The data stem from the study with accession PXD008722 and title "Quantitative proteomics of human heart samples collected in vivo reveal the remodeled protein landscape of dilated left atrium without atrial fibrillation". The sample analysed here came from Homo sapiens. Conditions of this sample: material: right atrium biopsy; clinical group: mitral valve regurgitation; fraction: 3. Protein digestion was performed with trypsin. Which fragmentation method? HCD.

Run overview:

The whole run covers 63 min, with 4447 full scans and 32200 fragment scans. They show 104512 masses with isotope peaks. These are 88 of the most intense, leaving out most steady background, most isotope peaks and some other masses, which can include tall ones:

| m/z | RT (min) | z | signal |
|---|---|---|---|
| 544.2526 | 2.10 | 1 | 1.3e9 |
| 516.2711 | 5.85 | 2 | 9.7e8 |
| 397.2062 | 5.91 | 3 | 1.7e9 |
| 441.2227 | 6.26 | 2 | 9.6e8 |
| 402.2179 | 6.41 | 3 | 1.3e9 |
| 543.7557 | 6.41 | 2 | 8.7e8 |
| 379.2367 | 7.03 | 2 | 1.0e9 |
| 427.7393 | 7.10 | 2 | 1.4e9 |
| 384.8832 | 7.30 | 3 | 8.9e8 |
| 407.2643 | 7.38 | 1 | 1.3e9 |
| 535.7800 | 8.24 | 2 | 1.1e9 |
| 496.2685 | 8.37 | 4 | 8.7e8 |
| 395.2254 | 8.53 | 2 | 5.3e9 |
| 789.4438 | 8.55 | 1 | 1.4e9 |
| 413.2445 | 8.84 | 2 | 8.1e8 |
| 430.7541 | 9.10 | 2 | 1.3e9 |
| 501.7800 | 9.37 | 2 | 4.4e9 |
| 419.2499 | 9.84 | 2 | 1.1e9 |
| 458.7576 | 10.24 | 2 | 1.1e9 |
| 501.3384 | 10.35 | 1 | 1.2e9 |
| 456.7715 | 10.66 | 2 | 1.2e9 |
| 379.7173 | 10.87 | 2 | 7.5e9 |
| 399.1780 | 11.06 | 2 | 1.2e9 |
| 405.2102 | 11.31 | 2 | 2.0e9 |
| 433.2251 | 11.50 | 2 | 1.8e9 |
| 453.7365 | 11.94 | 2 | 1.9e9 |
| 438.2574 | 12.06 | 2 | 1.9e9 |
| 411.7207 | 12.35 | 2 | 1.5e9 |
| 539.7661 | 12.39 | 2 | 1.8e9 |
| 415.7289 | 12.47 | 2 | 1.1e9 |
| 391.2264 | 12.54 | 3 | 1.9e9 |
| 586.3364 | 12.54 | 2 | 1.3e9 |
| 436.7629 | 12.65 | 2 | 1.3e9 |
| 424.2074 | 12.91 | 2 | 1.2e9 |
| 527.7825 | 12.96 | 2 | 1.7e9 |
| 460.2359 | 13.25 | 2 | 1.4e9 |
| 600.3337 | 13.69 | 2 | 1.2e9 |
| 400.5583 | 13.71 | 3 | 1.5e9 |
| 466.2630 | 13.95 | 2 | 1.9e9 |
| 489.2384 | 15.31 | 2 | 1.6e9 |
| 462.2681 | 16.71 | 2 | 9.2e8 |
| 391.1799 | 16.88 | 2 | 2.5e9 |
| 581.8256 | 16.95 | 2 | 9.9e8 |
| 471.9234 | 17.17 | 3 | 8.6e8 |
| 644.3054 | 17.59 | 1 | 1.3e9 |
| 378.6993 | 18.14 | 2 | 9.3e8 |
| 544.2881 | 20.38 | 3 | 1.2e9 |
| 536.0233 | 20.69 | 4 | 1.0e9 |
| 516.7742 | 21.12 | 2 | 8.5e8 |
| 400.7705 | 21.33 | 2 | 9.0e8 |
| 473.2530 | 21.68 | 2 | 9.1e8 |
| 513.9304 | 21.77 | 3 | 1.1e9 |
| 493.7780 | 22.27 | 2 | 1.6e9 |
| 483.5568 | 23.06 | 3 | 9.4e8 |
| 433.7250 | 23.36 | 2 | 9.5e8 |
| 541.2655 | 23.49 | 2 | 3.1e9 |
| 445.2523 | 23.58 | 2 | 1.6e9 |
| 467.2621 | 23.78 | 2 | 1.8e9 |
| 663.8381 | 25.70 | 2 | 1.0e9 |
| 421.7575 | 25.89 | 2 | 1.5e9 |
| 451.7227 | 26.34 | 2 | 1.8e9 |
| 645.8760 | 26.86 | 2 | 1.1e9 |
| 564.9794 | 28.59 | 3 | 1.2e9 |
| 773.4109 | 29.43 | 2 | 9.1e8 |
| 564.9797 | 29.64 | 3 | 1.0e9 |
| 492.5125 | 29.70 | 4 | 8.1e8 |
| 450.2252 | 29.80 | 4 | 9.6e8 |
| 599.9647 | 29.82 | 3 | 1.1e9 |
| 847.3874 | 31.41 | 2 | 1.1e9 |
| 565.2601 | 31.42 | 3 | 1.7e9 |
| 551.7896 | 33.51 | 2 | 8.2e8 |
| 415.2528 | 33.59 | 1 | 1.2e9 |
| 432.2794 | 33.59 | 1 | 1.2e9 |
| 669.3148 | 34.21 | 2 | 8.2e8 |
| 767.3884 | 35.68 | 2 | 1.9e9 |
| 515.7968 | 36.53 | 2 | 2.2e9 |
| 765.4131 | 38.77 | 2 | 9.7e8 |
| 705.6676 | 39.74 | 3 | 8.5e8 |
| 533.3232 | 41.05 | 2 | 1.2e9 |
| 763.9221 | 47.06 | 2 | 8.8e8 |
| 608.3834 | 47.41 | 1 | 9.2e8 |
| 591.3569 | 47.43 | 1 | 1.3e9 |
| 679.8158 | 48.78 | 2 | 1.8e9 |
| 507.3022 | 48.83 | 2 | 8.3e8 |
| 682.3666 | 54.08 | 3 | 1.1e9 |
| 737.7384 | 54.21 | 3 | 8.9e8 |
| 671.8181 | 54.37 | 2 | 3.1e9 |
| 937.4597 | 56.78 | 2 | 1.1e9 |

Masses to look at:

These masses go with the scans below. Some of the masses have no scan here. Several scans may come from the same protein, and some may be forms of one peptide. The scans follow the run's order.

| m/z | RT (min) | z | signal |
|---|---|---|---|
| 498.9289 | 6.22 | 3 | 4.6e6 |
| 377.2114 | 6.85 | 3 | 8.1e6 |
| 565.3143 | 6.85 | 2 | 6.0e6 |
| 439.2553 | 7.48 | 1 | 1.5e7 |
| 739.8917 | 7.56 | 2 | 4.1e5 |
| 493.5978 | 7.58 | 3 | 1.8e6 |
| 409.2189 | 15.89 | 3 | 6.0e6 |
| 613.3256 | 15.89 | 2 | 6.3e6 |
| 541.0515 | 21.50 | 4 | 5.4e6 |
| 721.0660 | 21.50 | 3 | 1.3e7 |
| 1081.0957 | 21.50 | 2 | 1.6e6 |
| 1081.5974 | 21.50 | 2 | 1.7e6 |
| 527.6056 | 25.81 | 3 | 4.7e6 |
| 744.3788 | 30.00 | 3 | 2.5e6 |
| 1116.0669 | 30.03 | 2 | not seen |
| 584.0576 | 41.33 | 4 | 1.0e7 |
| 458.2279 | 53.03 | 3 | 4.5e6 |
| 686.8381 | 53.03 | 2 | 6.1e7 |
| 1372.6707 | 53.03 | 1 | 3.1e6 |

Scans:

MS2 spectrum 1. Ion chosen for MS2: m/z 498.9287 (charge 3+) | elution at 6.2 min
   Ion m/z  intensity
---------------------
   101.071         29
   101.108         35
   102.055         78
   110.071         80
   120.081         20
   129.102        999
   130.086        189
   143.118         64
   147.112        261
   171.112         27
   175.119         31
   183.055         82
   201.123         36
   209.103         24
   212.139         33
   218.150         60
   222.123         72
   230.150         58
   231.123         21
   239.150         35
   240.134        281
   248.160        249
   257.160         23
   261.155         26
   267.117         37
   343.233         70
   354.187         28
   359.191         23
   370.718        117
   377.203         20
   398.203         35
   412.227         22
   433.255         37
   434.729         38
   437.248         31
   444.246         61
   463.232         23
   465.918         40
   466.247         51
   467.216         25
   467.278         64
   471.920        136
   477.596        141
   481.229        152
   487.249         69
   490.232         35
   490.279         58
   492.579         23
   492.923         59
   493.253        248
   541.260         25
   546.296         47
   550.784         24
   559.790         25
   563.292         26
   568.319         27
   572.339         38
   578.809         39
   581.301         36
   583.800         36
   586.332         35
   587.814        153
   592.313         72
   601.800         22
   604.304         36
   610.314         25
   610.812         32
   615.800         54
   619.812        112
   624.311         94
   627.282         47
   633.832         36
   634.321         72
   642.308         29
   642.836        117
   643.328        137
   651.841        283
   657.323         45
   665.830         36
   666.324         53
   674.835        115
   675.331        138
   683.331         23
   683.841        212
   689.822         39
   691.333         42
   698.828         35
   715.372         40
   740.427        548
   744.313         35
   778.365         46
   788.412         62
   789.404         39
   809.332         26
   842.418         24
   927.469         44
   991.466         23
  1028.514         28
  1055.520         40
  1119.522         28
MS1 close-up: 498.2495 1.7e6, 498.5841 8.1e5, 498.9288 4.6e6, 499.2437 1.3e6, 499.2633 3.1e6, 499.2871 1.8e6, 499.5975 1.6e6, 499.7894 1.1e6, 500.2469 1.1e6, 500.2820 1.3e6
Assignments: y1 = 147.112, y2 = 248.160, y3 = 377.203, y7 = 788.412, y9(2+) = 546.296, y10(2+) = 619.812, y11(2+) = 683.841, b2 = 257.160, b5(2+) = 354.187, b9(2+) = 559.790, b10(2+) = 624.311, b11(2+) = 674.835, y1-18 = 129.102, y1-17 = 130.086, y2-18 = 230.150, y3-18 = 359.191, y10-64(2+) = 587.814, y10-18(2+) = 610.812, y11-64(2+) = 651.841, y11-17(2+) = 675.331, b2-18 = 239.150, b2-17 = 240.134, b2-18(2+) = 120.081, b9-18(2+) = 550.784, b10-17(2+) = 615.800, b11-18(2+) = 665.830, b11-17(2+) = 666.324, a1 = 101.108, precursor-64(3+) = 477.596, precursor-18(3+) = 492.923, precursor-17(3+) = 493.253, internal PGKEE = 541.260, internal PGKEET = 642.308, Q immonium = 101.071, E immonium = 102.055
Match: KQM(ox)FRPGKEETK (99%)
From: Synaptopodin 2-like protein (SYNPO2L, Q9H987)

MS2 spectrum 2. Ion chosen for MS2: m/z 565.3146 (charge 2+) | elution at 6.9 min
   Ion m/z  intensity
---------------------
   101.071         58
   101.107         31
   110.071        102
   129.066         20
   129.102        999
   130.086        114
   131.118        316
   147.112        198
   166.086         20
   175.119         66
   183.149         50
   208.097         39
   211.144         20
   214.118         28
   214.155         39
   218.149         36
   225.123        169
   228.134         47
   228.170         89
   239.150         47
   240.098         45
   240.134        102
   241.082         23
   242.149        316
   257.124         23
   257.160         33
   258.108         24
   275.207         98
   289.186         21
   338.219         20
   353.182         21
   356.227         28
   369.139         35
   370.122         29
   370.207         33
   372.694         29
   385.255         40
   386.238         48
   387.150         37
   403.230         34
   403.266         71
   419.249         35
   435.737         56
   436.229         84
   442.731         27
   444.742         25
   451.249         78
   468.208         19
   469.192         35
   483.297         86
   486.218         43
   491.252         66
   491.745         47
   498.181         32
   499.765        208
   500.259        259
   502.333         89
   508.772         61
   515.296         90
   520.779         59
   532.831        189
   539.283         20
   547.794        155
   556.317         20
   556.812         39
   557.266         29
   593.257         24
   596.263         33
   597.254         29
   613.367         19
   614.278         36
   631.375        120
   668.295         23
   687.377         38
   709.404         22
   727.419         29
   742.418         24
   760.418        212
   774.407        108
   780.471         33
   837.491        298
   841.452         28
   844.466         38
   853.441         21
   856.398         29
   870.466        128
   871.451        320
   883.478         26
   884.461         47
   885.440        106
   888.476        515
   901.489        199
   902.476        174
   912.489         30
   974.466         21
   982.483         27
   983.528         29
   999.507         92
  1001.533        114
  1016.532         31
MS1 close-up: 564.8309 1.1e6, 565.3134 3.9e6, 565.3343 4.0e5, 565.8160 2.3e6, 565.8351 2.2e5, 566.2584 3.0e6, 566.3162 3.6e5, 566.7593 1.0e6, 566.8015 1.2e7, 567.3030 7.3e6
Assignments: y1 = 147.112, y2 = 275.207, y3 = 403.266, y4 = 502.333, y5 = 631.375, y6 = 760.418, y7 = 888.476, y7(2+) = 444.742, y8 = 1016.532, y8(2+) = 508.772, b2 = 242.149, b3 = 370.207, y1-18 = 129.102, y1-17 = 130.086, y3-18 = 385.255, y3-17 = 386.238, y5-18 = 613.367, y7-18 = 870.466, y7-17 = 871.451, y7-18(2+) = 435.737, y7-17(2+) = 436.229, y8-17 = 999.507, y8-18(2+) = 499.765, y8-17(2+) = 500.259, b2-17 = 225.123, b3-17 = 353.182, a2 = 214.155, internal VQ = 228.134, internal QE-18 = 240.098, internal QQ = 257.124, internal QK = 257.160, internal QE = 258.108, internal VQK = 356.227, internal QEE-18 = 369.139, internal QEE = 387.150, internal QEEV = 486.218, Q immonium = 101.071, K immonium = 101.107
Match: LQQEEVQKK (99%)
From: Kinectin (KTN1, Q86UP2)

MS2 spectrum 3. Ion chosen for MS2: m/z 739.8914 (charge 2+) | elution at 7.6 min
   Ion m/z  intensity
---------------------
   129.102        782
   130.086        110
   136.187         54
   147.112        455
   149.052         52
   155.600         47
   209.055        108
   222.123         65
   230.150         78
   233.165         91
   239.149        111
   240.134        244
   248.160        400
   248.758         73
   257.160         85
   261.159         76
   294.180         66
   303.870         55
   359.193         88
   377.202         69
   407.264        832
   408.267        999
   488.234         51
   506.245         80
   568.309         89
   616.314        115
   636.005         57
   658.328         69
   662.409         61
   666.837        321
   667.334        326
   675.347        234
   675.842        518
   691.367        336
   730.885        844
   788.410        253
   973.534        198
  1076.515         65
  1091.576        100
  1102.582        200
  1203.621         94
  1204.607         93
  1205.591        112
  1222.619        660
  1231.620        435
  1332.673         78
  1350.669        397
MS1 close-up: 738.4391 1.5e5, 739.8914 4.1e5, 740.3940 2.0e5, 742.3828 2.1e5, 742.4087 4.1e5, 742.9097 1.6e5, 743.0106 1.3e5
Relative to scan 1, the neutral mass is about 16.00 Da lighter. The peaks in common include that scan's b2, y1, y2 and y3. Shifted by that mass, divided by the ion's charge: scan 1's b10(2+) to 616.314, b11(2+) to 666.837, y11(2+) to 675.842.
Assignments: y1 = 147.112, y2 = 248.160, y3 = 377.202, y4 = 506.245, y9 = 1091.576, y10 = 1222.619, y11 = 1350.669, y11(2+) = 675.842, b2 = 257.160, b5 = 691.367, b8 = 973.534, b9 = 1102.582, b10 = 1231.620, b10(2+) = 616.314, b11 = 1332.673, b11(2+) = 666.837, y1-18 = 129.102, y1-17 = 130.086, y2-18 = 230.150, y3-18 = 359.193, y4-18 = 488.234, y10-18 = 1204.607, y10-17 = 1205.591, y11-17(2+) = 667.334, b2-18 = 239.149, b2-17 = 240.134, b11-17(2+) = 658.328, a10 = 1203.621, precursor-18(2+) = 730.885
Match: KQMFRPGKEETK (99%)
From: Synaptopodin 2-like protein (SYNPO2L, Q9H987)

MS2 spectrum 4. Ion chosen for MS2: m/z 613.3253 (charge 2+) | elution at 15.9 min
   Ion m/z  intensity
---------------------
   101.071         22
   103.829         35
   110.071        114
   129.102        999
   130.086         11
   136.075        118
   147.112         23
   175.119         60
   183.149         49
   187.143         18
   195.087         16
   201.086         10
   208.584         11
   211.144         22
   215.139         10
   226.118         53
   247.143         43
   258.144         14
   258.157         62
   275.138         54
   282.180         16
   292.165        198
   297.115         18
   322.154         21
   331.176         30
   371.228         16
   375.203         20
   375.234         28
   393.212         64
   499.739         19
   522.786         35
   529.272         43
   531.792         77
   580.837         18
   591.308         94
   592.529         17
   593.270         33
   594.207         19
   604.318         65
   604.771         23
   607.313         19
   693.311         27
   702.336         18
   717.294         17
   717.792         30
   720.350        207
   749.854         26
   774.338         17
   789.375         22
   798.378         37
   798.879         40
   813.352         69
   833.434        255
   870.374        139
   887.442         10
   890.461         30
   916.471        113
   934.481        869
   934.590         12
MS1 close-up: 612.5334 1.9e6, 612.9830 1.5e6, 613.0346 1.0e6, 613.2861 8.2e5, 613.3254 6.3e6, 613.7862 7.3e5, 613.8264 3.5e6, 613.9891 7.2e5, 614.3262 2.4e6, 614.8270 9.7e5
Assignments: y1 = 175.119, y3 = 375.234, y5 = 591.308, y6 = 720.350, y7 = 833.434, y8 = 934.481, y9(2+) = 531.792, b2 = 292.165, b3 = 393.212, y6-18 = 702.336, y8-18 = 916.471, y9-18(2+) = 522.786, b2-17 = 275.138, b3-18 = 375.203, precursor-18(2+) = 604.318, internal TI-28 = 187.143, internal TI = 215.139, Y immonium = 136.075
Match: YKTIESETVR (99%)
From: Mitochondrial import inner membrane translocase subunit TIM44 (TIMM44, O43615)

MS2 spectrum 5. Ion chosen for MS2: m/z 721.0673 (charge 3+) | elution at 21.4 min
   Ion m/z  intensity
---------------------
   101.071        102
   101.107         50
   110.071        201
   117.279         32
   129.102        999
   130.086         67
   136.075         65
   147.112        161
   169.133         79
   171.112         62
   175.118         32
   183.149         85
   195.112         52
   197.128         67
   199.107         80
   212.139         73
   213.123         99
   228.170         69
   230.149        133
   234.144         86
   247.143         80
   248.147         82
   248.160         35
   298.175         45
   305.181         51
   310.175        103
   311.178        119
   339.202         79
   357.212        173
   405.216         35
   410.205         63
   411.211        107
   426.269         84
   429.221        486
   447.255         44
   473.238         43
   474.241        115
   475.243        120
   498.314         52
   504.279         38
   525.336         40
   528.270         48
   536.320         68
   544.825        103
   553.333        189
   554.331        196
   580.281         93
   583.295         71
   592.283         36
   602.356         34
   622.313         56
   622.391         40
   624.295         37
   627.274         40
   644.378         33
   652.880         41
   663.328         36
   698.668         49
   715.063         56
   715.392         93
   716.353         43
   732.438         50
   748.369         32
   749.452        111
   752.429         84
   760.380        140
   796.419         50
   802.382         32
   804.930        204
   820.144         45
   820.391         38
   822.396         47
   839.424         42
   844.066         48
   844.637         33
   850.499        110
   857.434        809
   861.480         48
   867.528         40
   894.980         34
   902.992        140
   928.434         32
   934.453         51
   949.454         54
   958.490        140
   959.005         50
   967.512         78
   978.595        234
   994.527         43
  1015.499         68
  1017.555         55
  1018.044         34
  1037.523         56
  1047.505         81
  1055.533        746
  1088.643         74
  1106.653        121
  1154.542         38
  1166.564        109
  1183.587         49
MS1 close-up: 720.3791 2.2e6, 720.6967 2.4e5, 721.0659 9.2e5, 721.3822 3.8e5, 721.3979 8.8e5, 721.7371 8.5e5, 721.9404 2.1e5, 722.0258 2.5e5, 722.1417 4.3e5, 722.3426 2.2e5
Assignments: y1 = 147.112, y2 = 234.144, y3 = 305.181, y5 = 447.255, y7 = 663.328, y8 = 760.380, y9 = 857.434, y9(2+) = 429.221, y11 = 1055.533, y11(2+) = 528.270, y12 = 1183.587, y16(2+) = 804.930, y18(2+) = 902.992, y19(2+) = 967.512, b2 = 228.170, b3 = 357.212, b5 = 553.333, b7 = 749.452, b8 = 850.499, b9 = 978.595, b10 = 1106.653, b11(2+) = 602.356, b12(2+) = 652.880, y1-18 = 129.102, y1-17 = 130.086, y9-18 = 839.424, y11-18 = 1037.523, y12-17 = 1166.564, y12-18(2+) = 583.295, y16-17(2+) = 796.419, y19-17(2+) = 959.005, b3-18 = 339.202, b10-18 = 1088.643, b10-18(2+) = 544.825, a1 = 101.107, a5 = 525.336, precursor-18(3+) = 715.063, precursor-17(3+) = 715.392, internal PV-28 = 169.133, internal PT-28 = 171.112, internal PP = 195.112, internal PV = 197.128, internal PT = 199.107, internal TK-18 = 212.139, internal TK = 230.149, internal PVT = 298.175, internal PVTK = 426.269, internal PVTKQ = 554.331, internal PVPVTK = 622.391, Q immonium = 101.071
Match: KVEPVPVTKQPTPPSEAAASK (99%)
From: Kinectin (KTN1, Q86UP2)

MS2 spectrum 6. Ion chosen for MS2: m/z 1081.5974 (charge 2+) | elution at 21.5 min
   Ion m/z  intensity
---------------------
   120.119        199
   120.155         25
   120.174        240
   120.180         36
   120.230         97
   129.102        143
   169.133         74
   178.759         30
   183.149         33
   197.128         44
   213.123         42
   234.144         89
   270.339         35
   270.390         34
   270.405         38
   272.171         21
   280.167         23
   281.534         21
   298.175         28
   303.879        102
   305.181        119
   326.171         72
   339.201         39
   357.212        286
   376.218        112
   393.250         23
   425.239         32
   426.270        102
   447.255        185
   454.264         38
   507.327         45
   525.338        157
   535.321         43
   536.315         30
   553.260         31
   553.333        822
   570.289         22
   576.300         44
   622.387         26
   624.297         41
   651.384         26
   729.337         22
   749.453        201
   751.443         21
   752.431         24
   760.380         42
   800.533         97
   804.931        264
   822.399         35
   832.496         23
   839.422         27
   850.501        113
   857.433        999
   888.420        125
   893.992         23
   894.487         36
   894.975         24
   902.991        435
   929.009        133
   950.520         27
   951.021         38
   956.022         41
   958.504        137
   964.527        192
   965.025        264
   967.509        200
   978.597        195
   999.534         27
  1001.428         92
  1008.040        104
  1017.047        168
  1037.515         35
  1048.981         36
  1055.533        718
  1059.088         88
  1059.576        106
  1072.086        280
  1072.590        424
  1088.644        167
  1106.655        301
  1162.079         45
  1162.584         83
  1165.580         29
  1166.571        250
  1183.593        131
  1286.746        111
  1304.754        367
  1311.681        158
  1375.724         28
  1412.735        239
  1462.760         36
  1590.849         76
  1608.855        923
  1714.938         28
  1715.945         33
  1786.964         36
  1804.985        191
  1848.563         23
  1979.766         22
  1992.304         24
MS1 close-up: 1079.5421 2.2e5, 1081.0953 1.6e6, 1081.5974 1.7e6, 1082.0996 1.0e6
Assignments: y2 = 234.144, y3 = 305.181, y4 = 376.218, y5 = 447.255, y6 = 576.300, y8 = 760.380, y9 = 857.433, y11 = 1055.533, y12 = 1183.593, y13 = 1311.681, y14 = 1412.735, y16 = 1608.855, y16(2+) = 804.931, y18 = 1804.985, y18(2+) = 902.991, y19(2+) = 967.509, y20(2+) = 1017.047, b3 = 357.212, b4 = 454.264, b5 = 553.333, b7 = 749.453, b8 = 850.501, b9 = 978.597, b10 = 1106.655, b12 = 1304.754, b16 = 1714.938, b18(2+) = 929.009, b19(2+) = 964.527, b20(2+) = 1008.040, y1-18 = 129.102, y9-18 = 839.422, y11-18 = 1037.515, y12-18 = 1165.580, y12-17 = 1166.571, y16-18 = 1590.849, y18-18 = 1786.964, y18-18(2+) = 893.992, y18-17(2+) = 894.487, y19-18(2+) = 958.504, b3-18 = 339.201, b5-18 = 535.321, b8-18 = 832.496, b10-18 = 1088.644, b12-18 = 1286.746, b20-17(2+) = 999.534, a4 = 426.270, a5 = 525.338, precursor-18(2+) = 1072.086, precursor-17(2+) = 1072.590, internal PV-28 = 169.133, internal PV = 197.128, internal PVT-18 = 280.167, internal PVT = 298.175, internal VEP = 326.171, internal PVPV = 393.250, internal VEPV = 425.239, internal PPSEAA = 553.260, internal PVPVTK = 622.387, internal PVTKQP = 651.384, b19(2+) M+1 = 965.025, b16 M+1 = 1715.945
Match: KVEPVPVTKQPTPPSEAAASK selected as M+1 (99%)
From: Kinectin (KTN1, Q86UP2)

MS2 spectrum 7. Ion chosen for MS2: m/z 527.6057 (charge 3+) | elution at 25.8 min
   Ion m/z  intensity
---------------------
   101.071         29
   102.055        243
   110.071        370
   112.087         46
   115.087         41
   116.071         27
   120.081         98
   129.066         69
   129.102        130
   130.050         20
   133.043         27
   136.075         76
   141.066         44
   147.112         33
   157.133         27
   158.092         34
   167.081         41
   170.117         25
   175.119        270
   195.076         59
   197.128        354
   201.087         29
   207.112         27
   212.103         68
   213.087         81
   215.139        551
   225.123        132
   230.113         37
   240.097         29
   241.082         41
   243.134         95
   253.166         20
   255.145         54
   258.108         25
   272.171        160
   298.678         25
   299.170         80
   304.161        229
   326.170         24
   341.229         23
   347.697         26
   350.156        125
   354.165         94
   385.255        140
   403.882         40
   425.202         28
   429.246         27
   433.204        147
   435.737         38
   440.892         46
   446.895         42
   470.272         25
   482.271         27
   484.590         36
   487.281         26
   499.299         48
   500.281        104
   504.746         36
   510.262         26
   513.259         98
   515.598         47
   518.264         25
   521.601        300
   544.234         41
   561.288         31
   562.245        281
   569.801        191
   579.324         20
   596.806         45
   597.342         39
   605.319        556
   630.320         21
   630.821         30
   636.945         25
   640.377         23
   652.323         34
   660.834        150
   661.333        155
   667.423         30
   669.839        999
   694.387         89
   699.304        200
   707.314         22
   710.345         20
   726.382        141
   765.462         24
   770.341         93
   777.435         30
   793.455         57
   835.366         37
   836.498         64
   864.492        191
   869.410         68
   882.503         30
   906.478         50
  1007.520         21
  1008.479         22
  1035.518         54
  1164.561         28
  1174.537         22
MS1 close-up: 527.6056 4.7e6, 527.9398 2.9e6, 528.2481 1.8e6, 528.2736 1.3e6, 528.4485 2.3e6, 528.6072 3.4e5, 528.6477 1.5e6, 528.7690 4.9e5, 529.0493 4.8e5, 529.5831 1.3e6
Assignments: y1 = 175.119, y2 = 304.161, y3 = 433.204, y4 = 562.245, y5 = 699.304, y5(2+) = 350.156, y6 = 770.341, y7 = 869.410, y8(2+) = 513.259, y9(2+) = 569.801, y10(2+) = 605.319, y10(3+) = 403.882, y11(2+) = 669.839, y11(3+) = 446.895, y12(2+) = 726.382, y12(3+) = 484.590, b2 = 243.134, b8 = 882.503, y1-17 = 158.092, y4-18 = 544.234, y8-17 = 1008.479, y8-17(2+) = 504.746, y9-17(2+) = 561.288, y10-17(2+) = 596.806, y11-18(2+) = 660.834, y11-17(2+) = 661.333, b2-18 = 225.123, b3-18 = 354.165, b4-18 = 425.202, b6-18 = 694.387, b6-18(2+) = 347.697, b7-18 = 793.455, b8-18 = 864.492, b11-18(2+) = 630.320, a1 = 102.055, a2 = 215.139, precursor-18(3+) = 521.601, internal EA = 201.087, internal ALR = 341.229, internal EALR = 470.272, H immonium = 110.071, R-17 immonium = 112.087, b11-18(2+) M+1 = 630.821
Match: ELEALRVAHEEER (99%)
From: Nestin (NES, P48681)

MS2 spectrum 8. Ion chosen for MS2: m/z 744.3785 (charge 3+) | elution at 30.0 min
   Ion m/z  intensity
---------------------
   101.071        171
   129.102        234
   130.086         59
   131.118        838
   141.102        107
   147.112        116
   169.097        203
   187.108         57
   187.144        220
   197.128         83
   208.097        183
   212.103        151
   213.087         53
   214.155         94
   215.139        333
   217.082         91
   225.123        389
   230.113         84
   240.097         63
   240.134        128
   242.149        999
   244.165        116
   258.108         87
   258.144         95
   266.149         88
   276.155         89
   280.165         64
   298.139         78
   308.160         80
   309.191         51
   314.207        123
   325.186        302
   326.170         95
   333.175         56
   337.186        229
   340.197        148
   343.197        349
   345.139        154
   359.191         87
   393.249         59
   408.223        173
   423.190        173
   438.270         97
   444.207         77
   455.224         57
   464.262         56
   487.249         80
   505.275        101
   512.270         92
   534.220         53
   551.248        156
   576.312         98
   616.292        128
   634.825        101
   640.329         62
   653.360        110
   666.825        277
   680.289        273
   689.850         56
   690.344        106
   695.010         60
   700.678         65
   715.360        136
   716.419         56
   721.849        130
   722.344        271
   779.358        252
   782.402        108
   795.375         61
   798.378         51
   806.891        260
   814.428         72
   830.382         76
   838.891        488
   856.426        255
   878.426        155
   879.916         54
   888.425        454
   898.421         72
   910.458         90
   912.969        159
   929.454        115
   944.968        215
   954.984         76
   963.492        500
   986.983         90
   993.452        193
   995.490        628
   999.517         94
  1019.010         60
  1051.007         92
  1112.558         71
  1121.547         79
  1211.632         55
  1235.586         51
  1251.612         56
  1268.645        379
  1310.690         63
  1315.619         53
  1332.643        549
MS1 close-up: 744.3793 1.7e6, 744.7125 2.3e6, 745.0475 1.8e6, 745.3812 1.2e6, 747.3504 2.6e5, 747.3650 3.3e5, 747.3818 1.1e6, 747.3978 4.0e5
Assignments: y1 = 147.112, y2 = 276.155, y3 = 423.190, y4 = 551.248, y5 = 680.289, y6 = 779.358, y7 = 878.426, y8 = 993.452, y9 = 1121.547, y10 = 1235.586, y11 = 1332.643, y11(2+) = 666.825, y13(2+) = 795.375, y14(2+) = 838.891, y15(2+) = 888.425, y16(2+) = 944.968, y17(2+) = 995.490, b2 = 242.149, b3 = 343.197, y1-18 = 129.102, y1-17 = 130.086, y2-18 = 258.144, y3-64 = 359.191, y4-64 = 487.249, y4-17 = 534.220, y5-64 = 616.292, y6-64 = 715.360, y7-64 = 814.428, y8-64 = 929.454, y11-64 = 1268.645, y11-17 = 1315.619, y11-64(2+) = 634.825, y12-18(2+) = 721.849, y12-17(2+) = 722.344, y14-64(2+) = 806.891, y14-17(2+) = 830.382, y15-64(2+) = 856.426, y15-17(2+) = 879.916, y16-64(2+) = 912.969, y17-64(2+) = 963.492, y17-17(2+) = 986.983, y18-17(2+) = 1051.007, b2-17 = 225.123, b3-18 = 325.186, b3-17 = 326.170, b4-18 = 438.270, a2 = 214.155, internal VS-18 = 169.097, internal VS = 187.108, internal TL-28 = 187.144, internal TL-18 = 197.128, internal PN = 212.103, internal TL = 215.139, internal SE = 217.082, internal QT = 230.113, internal EQ-18 = 240.097, internal EQ = 258.108, internal TLV = 314.207, internal PNK = 340.197, internal SEQ = 345.139, internal VSEQ = 444.207, internal PNKD = 455.224, internal PNKDVV = 653.360, Q immonium = 101.071
Match: LQTLVSEQPNKDVVEQM(ox)EK (99%)
From: Kinectin (KTN1, Q86UP2)

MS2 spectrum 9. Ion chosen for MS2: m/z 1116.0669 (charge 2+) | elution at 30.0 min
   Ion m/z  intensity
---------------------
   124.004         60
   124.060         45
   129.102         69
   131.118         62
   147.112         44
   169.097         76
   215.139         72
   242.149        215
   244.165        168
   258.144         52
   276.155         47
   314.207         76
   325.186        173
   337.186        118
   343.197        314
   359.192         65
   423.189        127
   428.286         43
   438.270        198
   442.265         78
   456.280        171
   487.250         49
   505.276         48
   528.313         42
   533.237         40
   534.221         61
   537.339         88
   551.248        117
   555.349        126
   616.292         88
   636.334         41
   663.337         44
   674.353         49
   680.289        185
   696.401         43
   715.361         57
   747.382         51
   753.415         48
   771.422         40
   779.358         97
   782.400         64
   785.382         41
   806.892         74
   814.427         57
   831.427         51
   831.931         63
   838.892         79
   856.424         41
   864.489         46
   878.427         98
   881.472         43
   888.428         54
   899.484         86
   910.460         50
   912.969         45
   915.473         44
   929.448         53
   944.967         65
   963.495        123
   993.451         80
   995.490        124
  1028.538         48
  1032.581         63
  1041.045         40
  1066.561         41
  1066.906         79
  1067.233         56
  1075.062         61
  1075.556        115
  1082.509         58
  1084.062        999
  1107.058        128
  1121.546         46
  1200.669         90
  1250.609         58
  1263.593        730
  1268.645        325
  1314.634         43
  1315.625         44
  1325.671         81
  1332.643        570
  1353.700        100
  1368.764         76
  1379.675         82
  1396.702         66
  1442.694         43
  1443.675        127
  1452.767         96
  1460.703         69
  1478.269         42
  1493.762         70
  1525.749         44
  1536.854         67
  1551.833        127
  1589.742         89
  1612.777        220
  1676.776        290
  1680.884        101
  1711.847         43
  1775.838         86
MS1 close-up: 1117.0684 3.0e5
The same neutral mass as scan 8, at another charge and at about the same time. Recurring here: that scan's y7, y8, y9, y11, y14(2+), y15(2+), y16(2+) and y17(2+).
Assignments: y1 = 147.112, y2 = 276.155, y3 = 423.189, y4 = 551.248, y5 = 680.289, y6 = 779.358, y7 = 878.427, y8 = 993.451, y9 = 1121.546, y11 = 1332.643, y12 = 1460.703, y13 = 1589.742, y14 = 1676.776, y14(2+) = 838.892, y15 = 1775.838, y15(2+) = 888.428, y16(2+) = 944.967, y17(2+) = 995.490, b2 = 242.149, b3 = 343.197, b4 = 456.280, b5 = 555.349, b7 = 771.422, b8 = 899.484, b12 = 1353.700, b13 = 1452.767, b14 = 1551.833, b15 = 1680.884, y1-18 = 129.102, y2-18 = 258.144, y3-64 = 359.192, y4-64 = 487.250, y4-18 = 533.237, y4-17 = 534.221, y5-64 = 616.292, y6-64 = 715.361, y7-64 = 814.427, y11-64 = 1268.645, y11-18 = 1314.634, y11-17 = 1315.625, y12-64 = 1396.702, y12-18 = 1442.694, y12-17 = 1443.675, y13-64 = 1525.749, y14-64 = 1612.777, y14-64(2+) = 806.892, y15-64 = 1711.847, y15-64(2+) = 856.424, y16-64(2+) = 912.969, y17-64(2+) = 963.495, b3-18 = 325.186, b4-18 = 438.270, b5-18 = 537.339, b7-18 = 753.415, b8-18 = 881.472, b15-18(2+) = 831.931, a4 = 428.286, precursor-64(2+) = 1084.062, precursor-18(2+) = 1107.058, internal TL = 215.139, internal TLV = 314.207, internal QTLV = 442.265
Match: LQTLVSEQPNKDVVEQM(ox)EK (99%)
From: Kinectin (KTN1, Q86UP2)

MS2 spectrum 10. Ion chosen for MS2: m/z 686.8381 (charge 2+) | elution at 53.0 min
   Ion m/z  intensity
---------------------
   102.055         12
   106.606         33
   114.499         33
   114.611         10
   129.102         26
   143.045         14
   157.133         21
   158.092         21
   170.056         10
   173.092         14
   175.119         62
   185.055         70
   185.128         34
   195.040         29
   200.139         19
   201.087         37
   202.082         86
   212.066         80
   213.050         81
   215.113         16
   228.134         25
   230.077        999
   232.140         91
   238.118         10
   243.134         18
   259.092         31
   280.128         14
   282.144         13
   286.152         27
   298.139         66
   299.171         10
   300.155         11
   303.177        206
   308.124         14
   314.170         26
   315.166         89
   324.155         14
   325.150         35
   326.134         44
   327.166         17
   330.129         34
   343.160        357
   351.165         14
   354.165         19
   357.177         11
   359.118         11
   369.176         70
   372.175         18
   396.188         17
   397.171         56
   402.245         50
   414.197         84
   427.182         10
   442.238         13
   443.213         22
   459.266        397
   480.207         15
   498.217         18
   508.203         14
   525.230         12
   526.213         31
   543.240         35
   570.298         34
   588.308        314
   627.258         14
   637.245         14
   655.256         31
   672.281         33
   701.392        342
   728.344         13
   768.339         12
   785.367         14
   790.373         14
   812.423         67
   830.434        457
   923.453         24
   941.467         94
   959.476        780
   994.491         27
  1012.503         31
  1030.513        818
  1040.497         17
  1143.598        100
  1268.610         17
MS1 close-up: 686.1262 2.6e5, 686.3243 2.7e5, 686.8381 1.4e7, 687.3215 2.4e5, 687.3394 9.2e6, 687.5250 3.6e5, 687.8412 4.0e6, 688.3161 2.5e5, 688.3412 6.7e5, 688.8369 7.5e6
Assignments: y1 = 175.119, y2 = 232.140, y3 = 303.177, y4 = 402.245, y5 = 459.266, y6 = 588.308, y7 = 701.392, y8 = 830.434, y9 = 959.476, y10 = 1030.513, y11 = 1143.598, b2 = 230.077, b3 = 343.160, b4 = 414.197, b5 = 543.240, b6 = 672.281, b7 = 785.367, y1-17 = 158.092, y2-17 = 215.113, y3-17 = 286.152, y5-17 = 442.238, y6-18 = 570.298, y8-18 = 812.423, y9-18 = 941.467, y10-18 = 1012.503, b2-18 = 212.066, b2-17 = 213.050, b3-18 = 325.150, b3-17 = 326.134, b4-18 = 396.188, b4-17 = 397.171, b5-18 = 525.230, b5-17 = 526.213, b6-17 = 655.256, b7-17 = 768.339, a2 = 202.082, a3 = 315.166, internal LA-28 = 157.133, internal AE-28 = 173.092, internal LA = 185.128, internal NL-28 = 200.139, internal AE = 201.087, internal NL = 228.134, internal EL = 243.134, internal EE = 259.092, internal LEG-18 = 282.144, internal NLA = 299.171, internal LEG = 300.155, internal LAE = 314.170, internal AEE = 330.129, internal EEL-18 = 354.165, internal EGVA = 357.177, internal EEL = 372.175, internal LAEE = 443.213, E immonium = 102.055
Match: DNLAEELEGVAGR (99%)
From: Nestin (NES, P48681)

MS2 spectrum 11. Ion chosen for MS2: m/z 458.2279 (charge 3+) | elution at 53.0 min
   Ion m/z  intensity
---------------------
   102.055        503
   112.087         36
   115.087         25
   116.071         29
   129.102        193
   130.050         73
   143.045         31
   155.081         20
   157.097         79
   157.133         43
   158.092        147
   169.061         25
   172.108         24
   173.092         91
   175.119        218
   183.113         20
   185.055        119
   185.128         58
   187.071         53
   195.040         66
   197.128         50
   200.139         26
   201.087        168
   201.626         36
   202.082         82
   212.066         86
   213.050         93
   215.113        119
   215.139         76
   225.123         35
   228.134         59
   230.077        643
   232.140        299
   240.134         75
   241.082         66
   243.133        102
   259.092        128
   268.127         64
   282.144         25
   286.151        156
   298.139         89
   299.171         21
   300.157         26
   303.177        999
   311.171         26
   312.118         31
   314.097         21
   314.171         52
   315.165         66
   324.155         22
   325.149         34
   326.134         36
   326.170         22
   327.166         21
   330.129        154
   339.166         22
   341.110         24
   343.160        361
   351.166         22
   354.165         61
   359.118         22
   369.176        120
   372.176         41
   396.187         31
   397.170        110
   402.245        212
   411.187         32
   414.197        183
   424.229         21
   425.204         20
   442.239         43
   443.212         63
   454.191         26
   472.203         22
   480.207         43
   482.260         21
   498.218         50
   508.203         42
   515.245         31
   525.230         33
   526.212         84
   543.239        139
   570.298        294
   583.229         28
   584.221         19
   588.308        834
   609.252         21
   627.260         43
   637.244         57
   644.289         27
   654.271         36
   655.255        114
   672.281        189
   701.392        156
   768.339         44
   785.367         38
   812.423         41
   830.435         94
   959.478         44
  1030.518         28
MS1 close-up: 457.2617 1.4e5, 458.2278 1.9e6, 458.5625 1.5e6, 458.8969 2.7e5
The same neutral mass as scan 10, in a different charge state and at about the same time. Recurring here: that scan's y2, y3, y4, y6, y7, y8, y9 and y10.
Assignments: y1 = 175.119, y2 = 232.140, y3 = 303.177, y4 = 402.245, y4(2+) = 201.626, y6 = 588.308, y7 = 701.392, y8 = 830.435, y9 = 959.478, y10 = 1030.518, b2 = 230.077, b3 = 343.160, b4 = 414.197, b5 = 543.239, b6 = 672.281, b7 = 785.367, y1-17 = 158.092, y2-17 = 215.113, y3-17 = 286.151, y5-17 = 442.239, y6-18 = 570.298, y8-18 = 812.423, b2-18 = 212.066, b2-17 = 213.050, b3-18 = 325.149, b3-17 = 326.134, b4-18 = 396.187, b4-17 = 397.170, b5-18 = 525.230, b5-17 = 526.212, b6-18 = 654.271, b6-17 = 655.255, b7-17 = 768.339, a2 = 202.082, a3 = 315.165, a5 = 515.245, a6 = 644.289, internal GV-28 = 129.102, internal GV = 157.097, internal LA-28 = 157.133, internal EG-18 = 169.061, internal AE-28 = 173.092, internal LA = 185.128, internal EG = 187.071, internal NL-28 = 200.139, internal AE = 201.087, internal EL-28 = 215.139, internal EL-18 = 225.123, internal NL = 228.134, internal EE-18 = 241.082, internal EL = 243.133, internal EE = 259.092, internal LEG-18 = 282.144, internal NLA = 299.171, internal LEG = 300.157, internal AEE-18 = 312.118, internal LAE = 314.171, internal AEE = 330.129, internal EEL-18 = 354.165, internal EEL = 372.176, internal LAEE = 443.212, E immonium = 102.055, R-17 immonium = 112.087
Match: DNLAEELEGVAGR (99%)
From: Nestin (NES, P48681)

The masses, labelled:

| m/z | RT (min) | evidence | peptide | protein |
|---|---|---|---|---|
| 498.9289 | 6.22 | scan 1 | KQM(ox)FRPGKEETK | SYNPO2L |
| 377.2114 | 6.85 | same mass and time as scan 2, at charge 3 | LQQEEVQKK | KTN1 |
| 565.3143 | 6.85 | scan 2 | LQQEEVQKK | KTN1 |
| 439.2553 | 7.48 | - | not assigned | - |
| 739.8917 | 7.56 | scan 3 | KQMFRPGKEETK | SYNPO2L |
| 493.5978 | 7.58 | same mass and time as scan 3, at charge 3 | KQMFRPGKEETK | SYNPO2L |
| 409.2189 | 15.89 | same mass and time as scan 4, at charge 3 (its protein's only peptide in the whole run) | YKTIESETVR | TIMM44 (rests on one peptide) |
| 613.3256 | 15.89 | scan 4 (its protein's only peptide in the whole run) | YKTIESETVR | TIMM44 (rests on one peptide) |
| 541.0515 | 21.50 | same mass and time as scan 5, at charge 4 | KVEPVPVTKQPTPPSEAAASK | KTN1 |
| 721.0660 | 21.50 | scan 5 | KVEPVPVTKQPTPPSEAAASK | KTN1 |
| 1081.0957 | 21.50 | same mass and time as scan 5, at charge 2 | KVEPVPVTKQPTPPSEAAASK | KTN1 |
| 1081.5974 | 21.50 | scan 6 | KVEPVPVTKQPTPPSEAAASK selected as M+1 | KTN1 |
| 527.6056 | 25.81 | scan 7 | ELEALRVAHEEER | NES |
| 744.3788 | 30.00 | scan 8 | LQTLVSEQPNKDVVEQM(ox)EK | KTN1 |
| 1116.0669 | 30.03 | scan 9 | LQTLVSEQPNKDVVEQM(ox)EK | KTN1 |
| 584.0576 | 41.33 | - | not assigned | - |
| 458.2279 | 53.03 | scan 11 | DNLAEELEGVAGR | NES |
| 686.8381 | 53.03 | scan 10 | DNLAEELEGVAGR | NES |
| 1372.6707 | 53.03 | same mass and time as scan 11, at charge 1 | DNLAEELEGVAGR | NES |

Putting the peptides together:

- Scans 2, 5, 6, 8 and 9: 3 peptides of Kinectin (KTN1, Q86UP2). These scans cover residues 142-162, 469-477 and 717-735 of its 1357 residues.
- Scans 7, 10 and 11: 2 peptides of Nestin (NES, P48681). These scans cover residues 82-94 and 136-148 of its 1621 residues.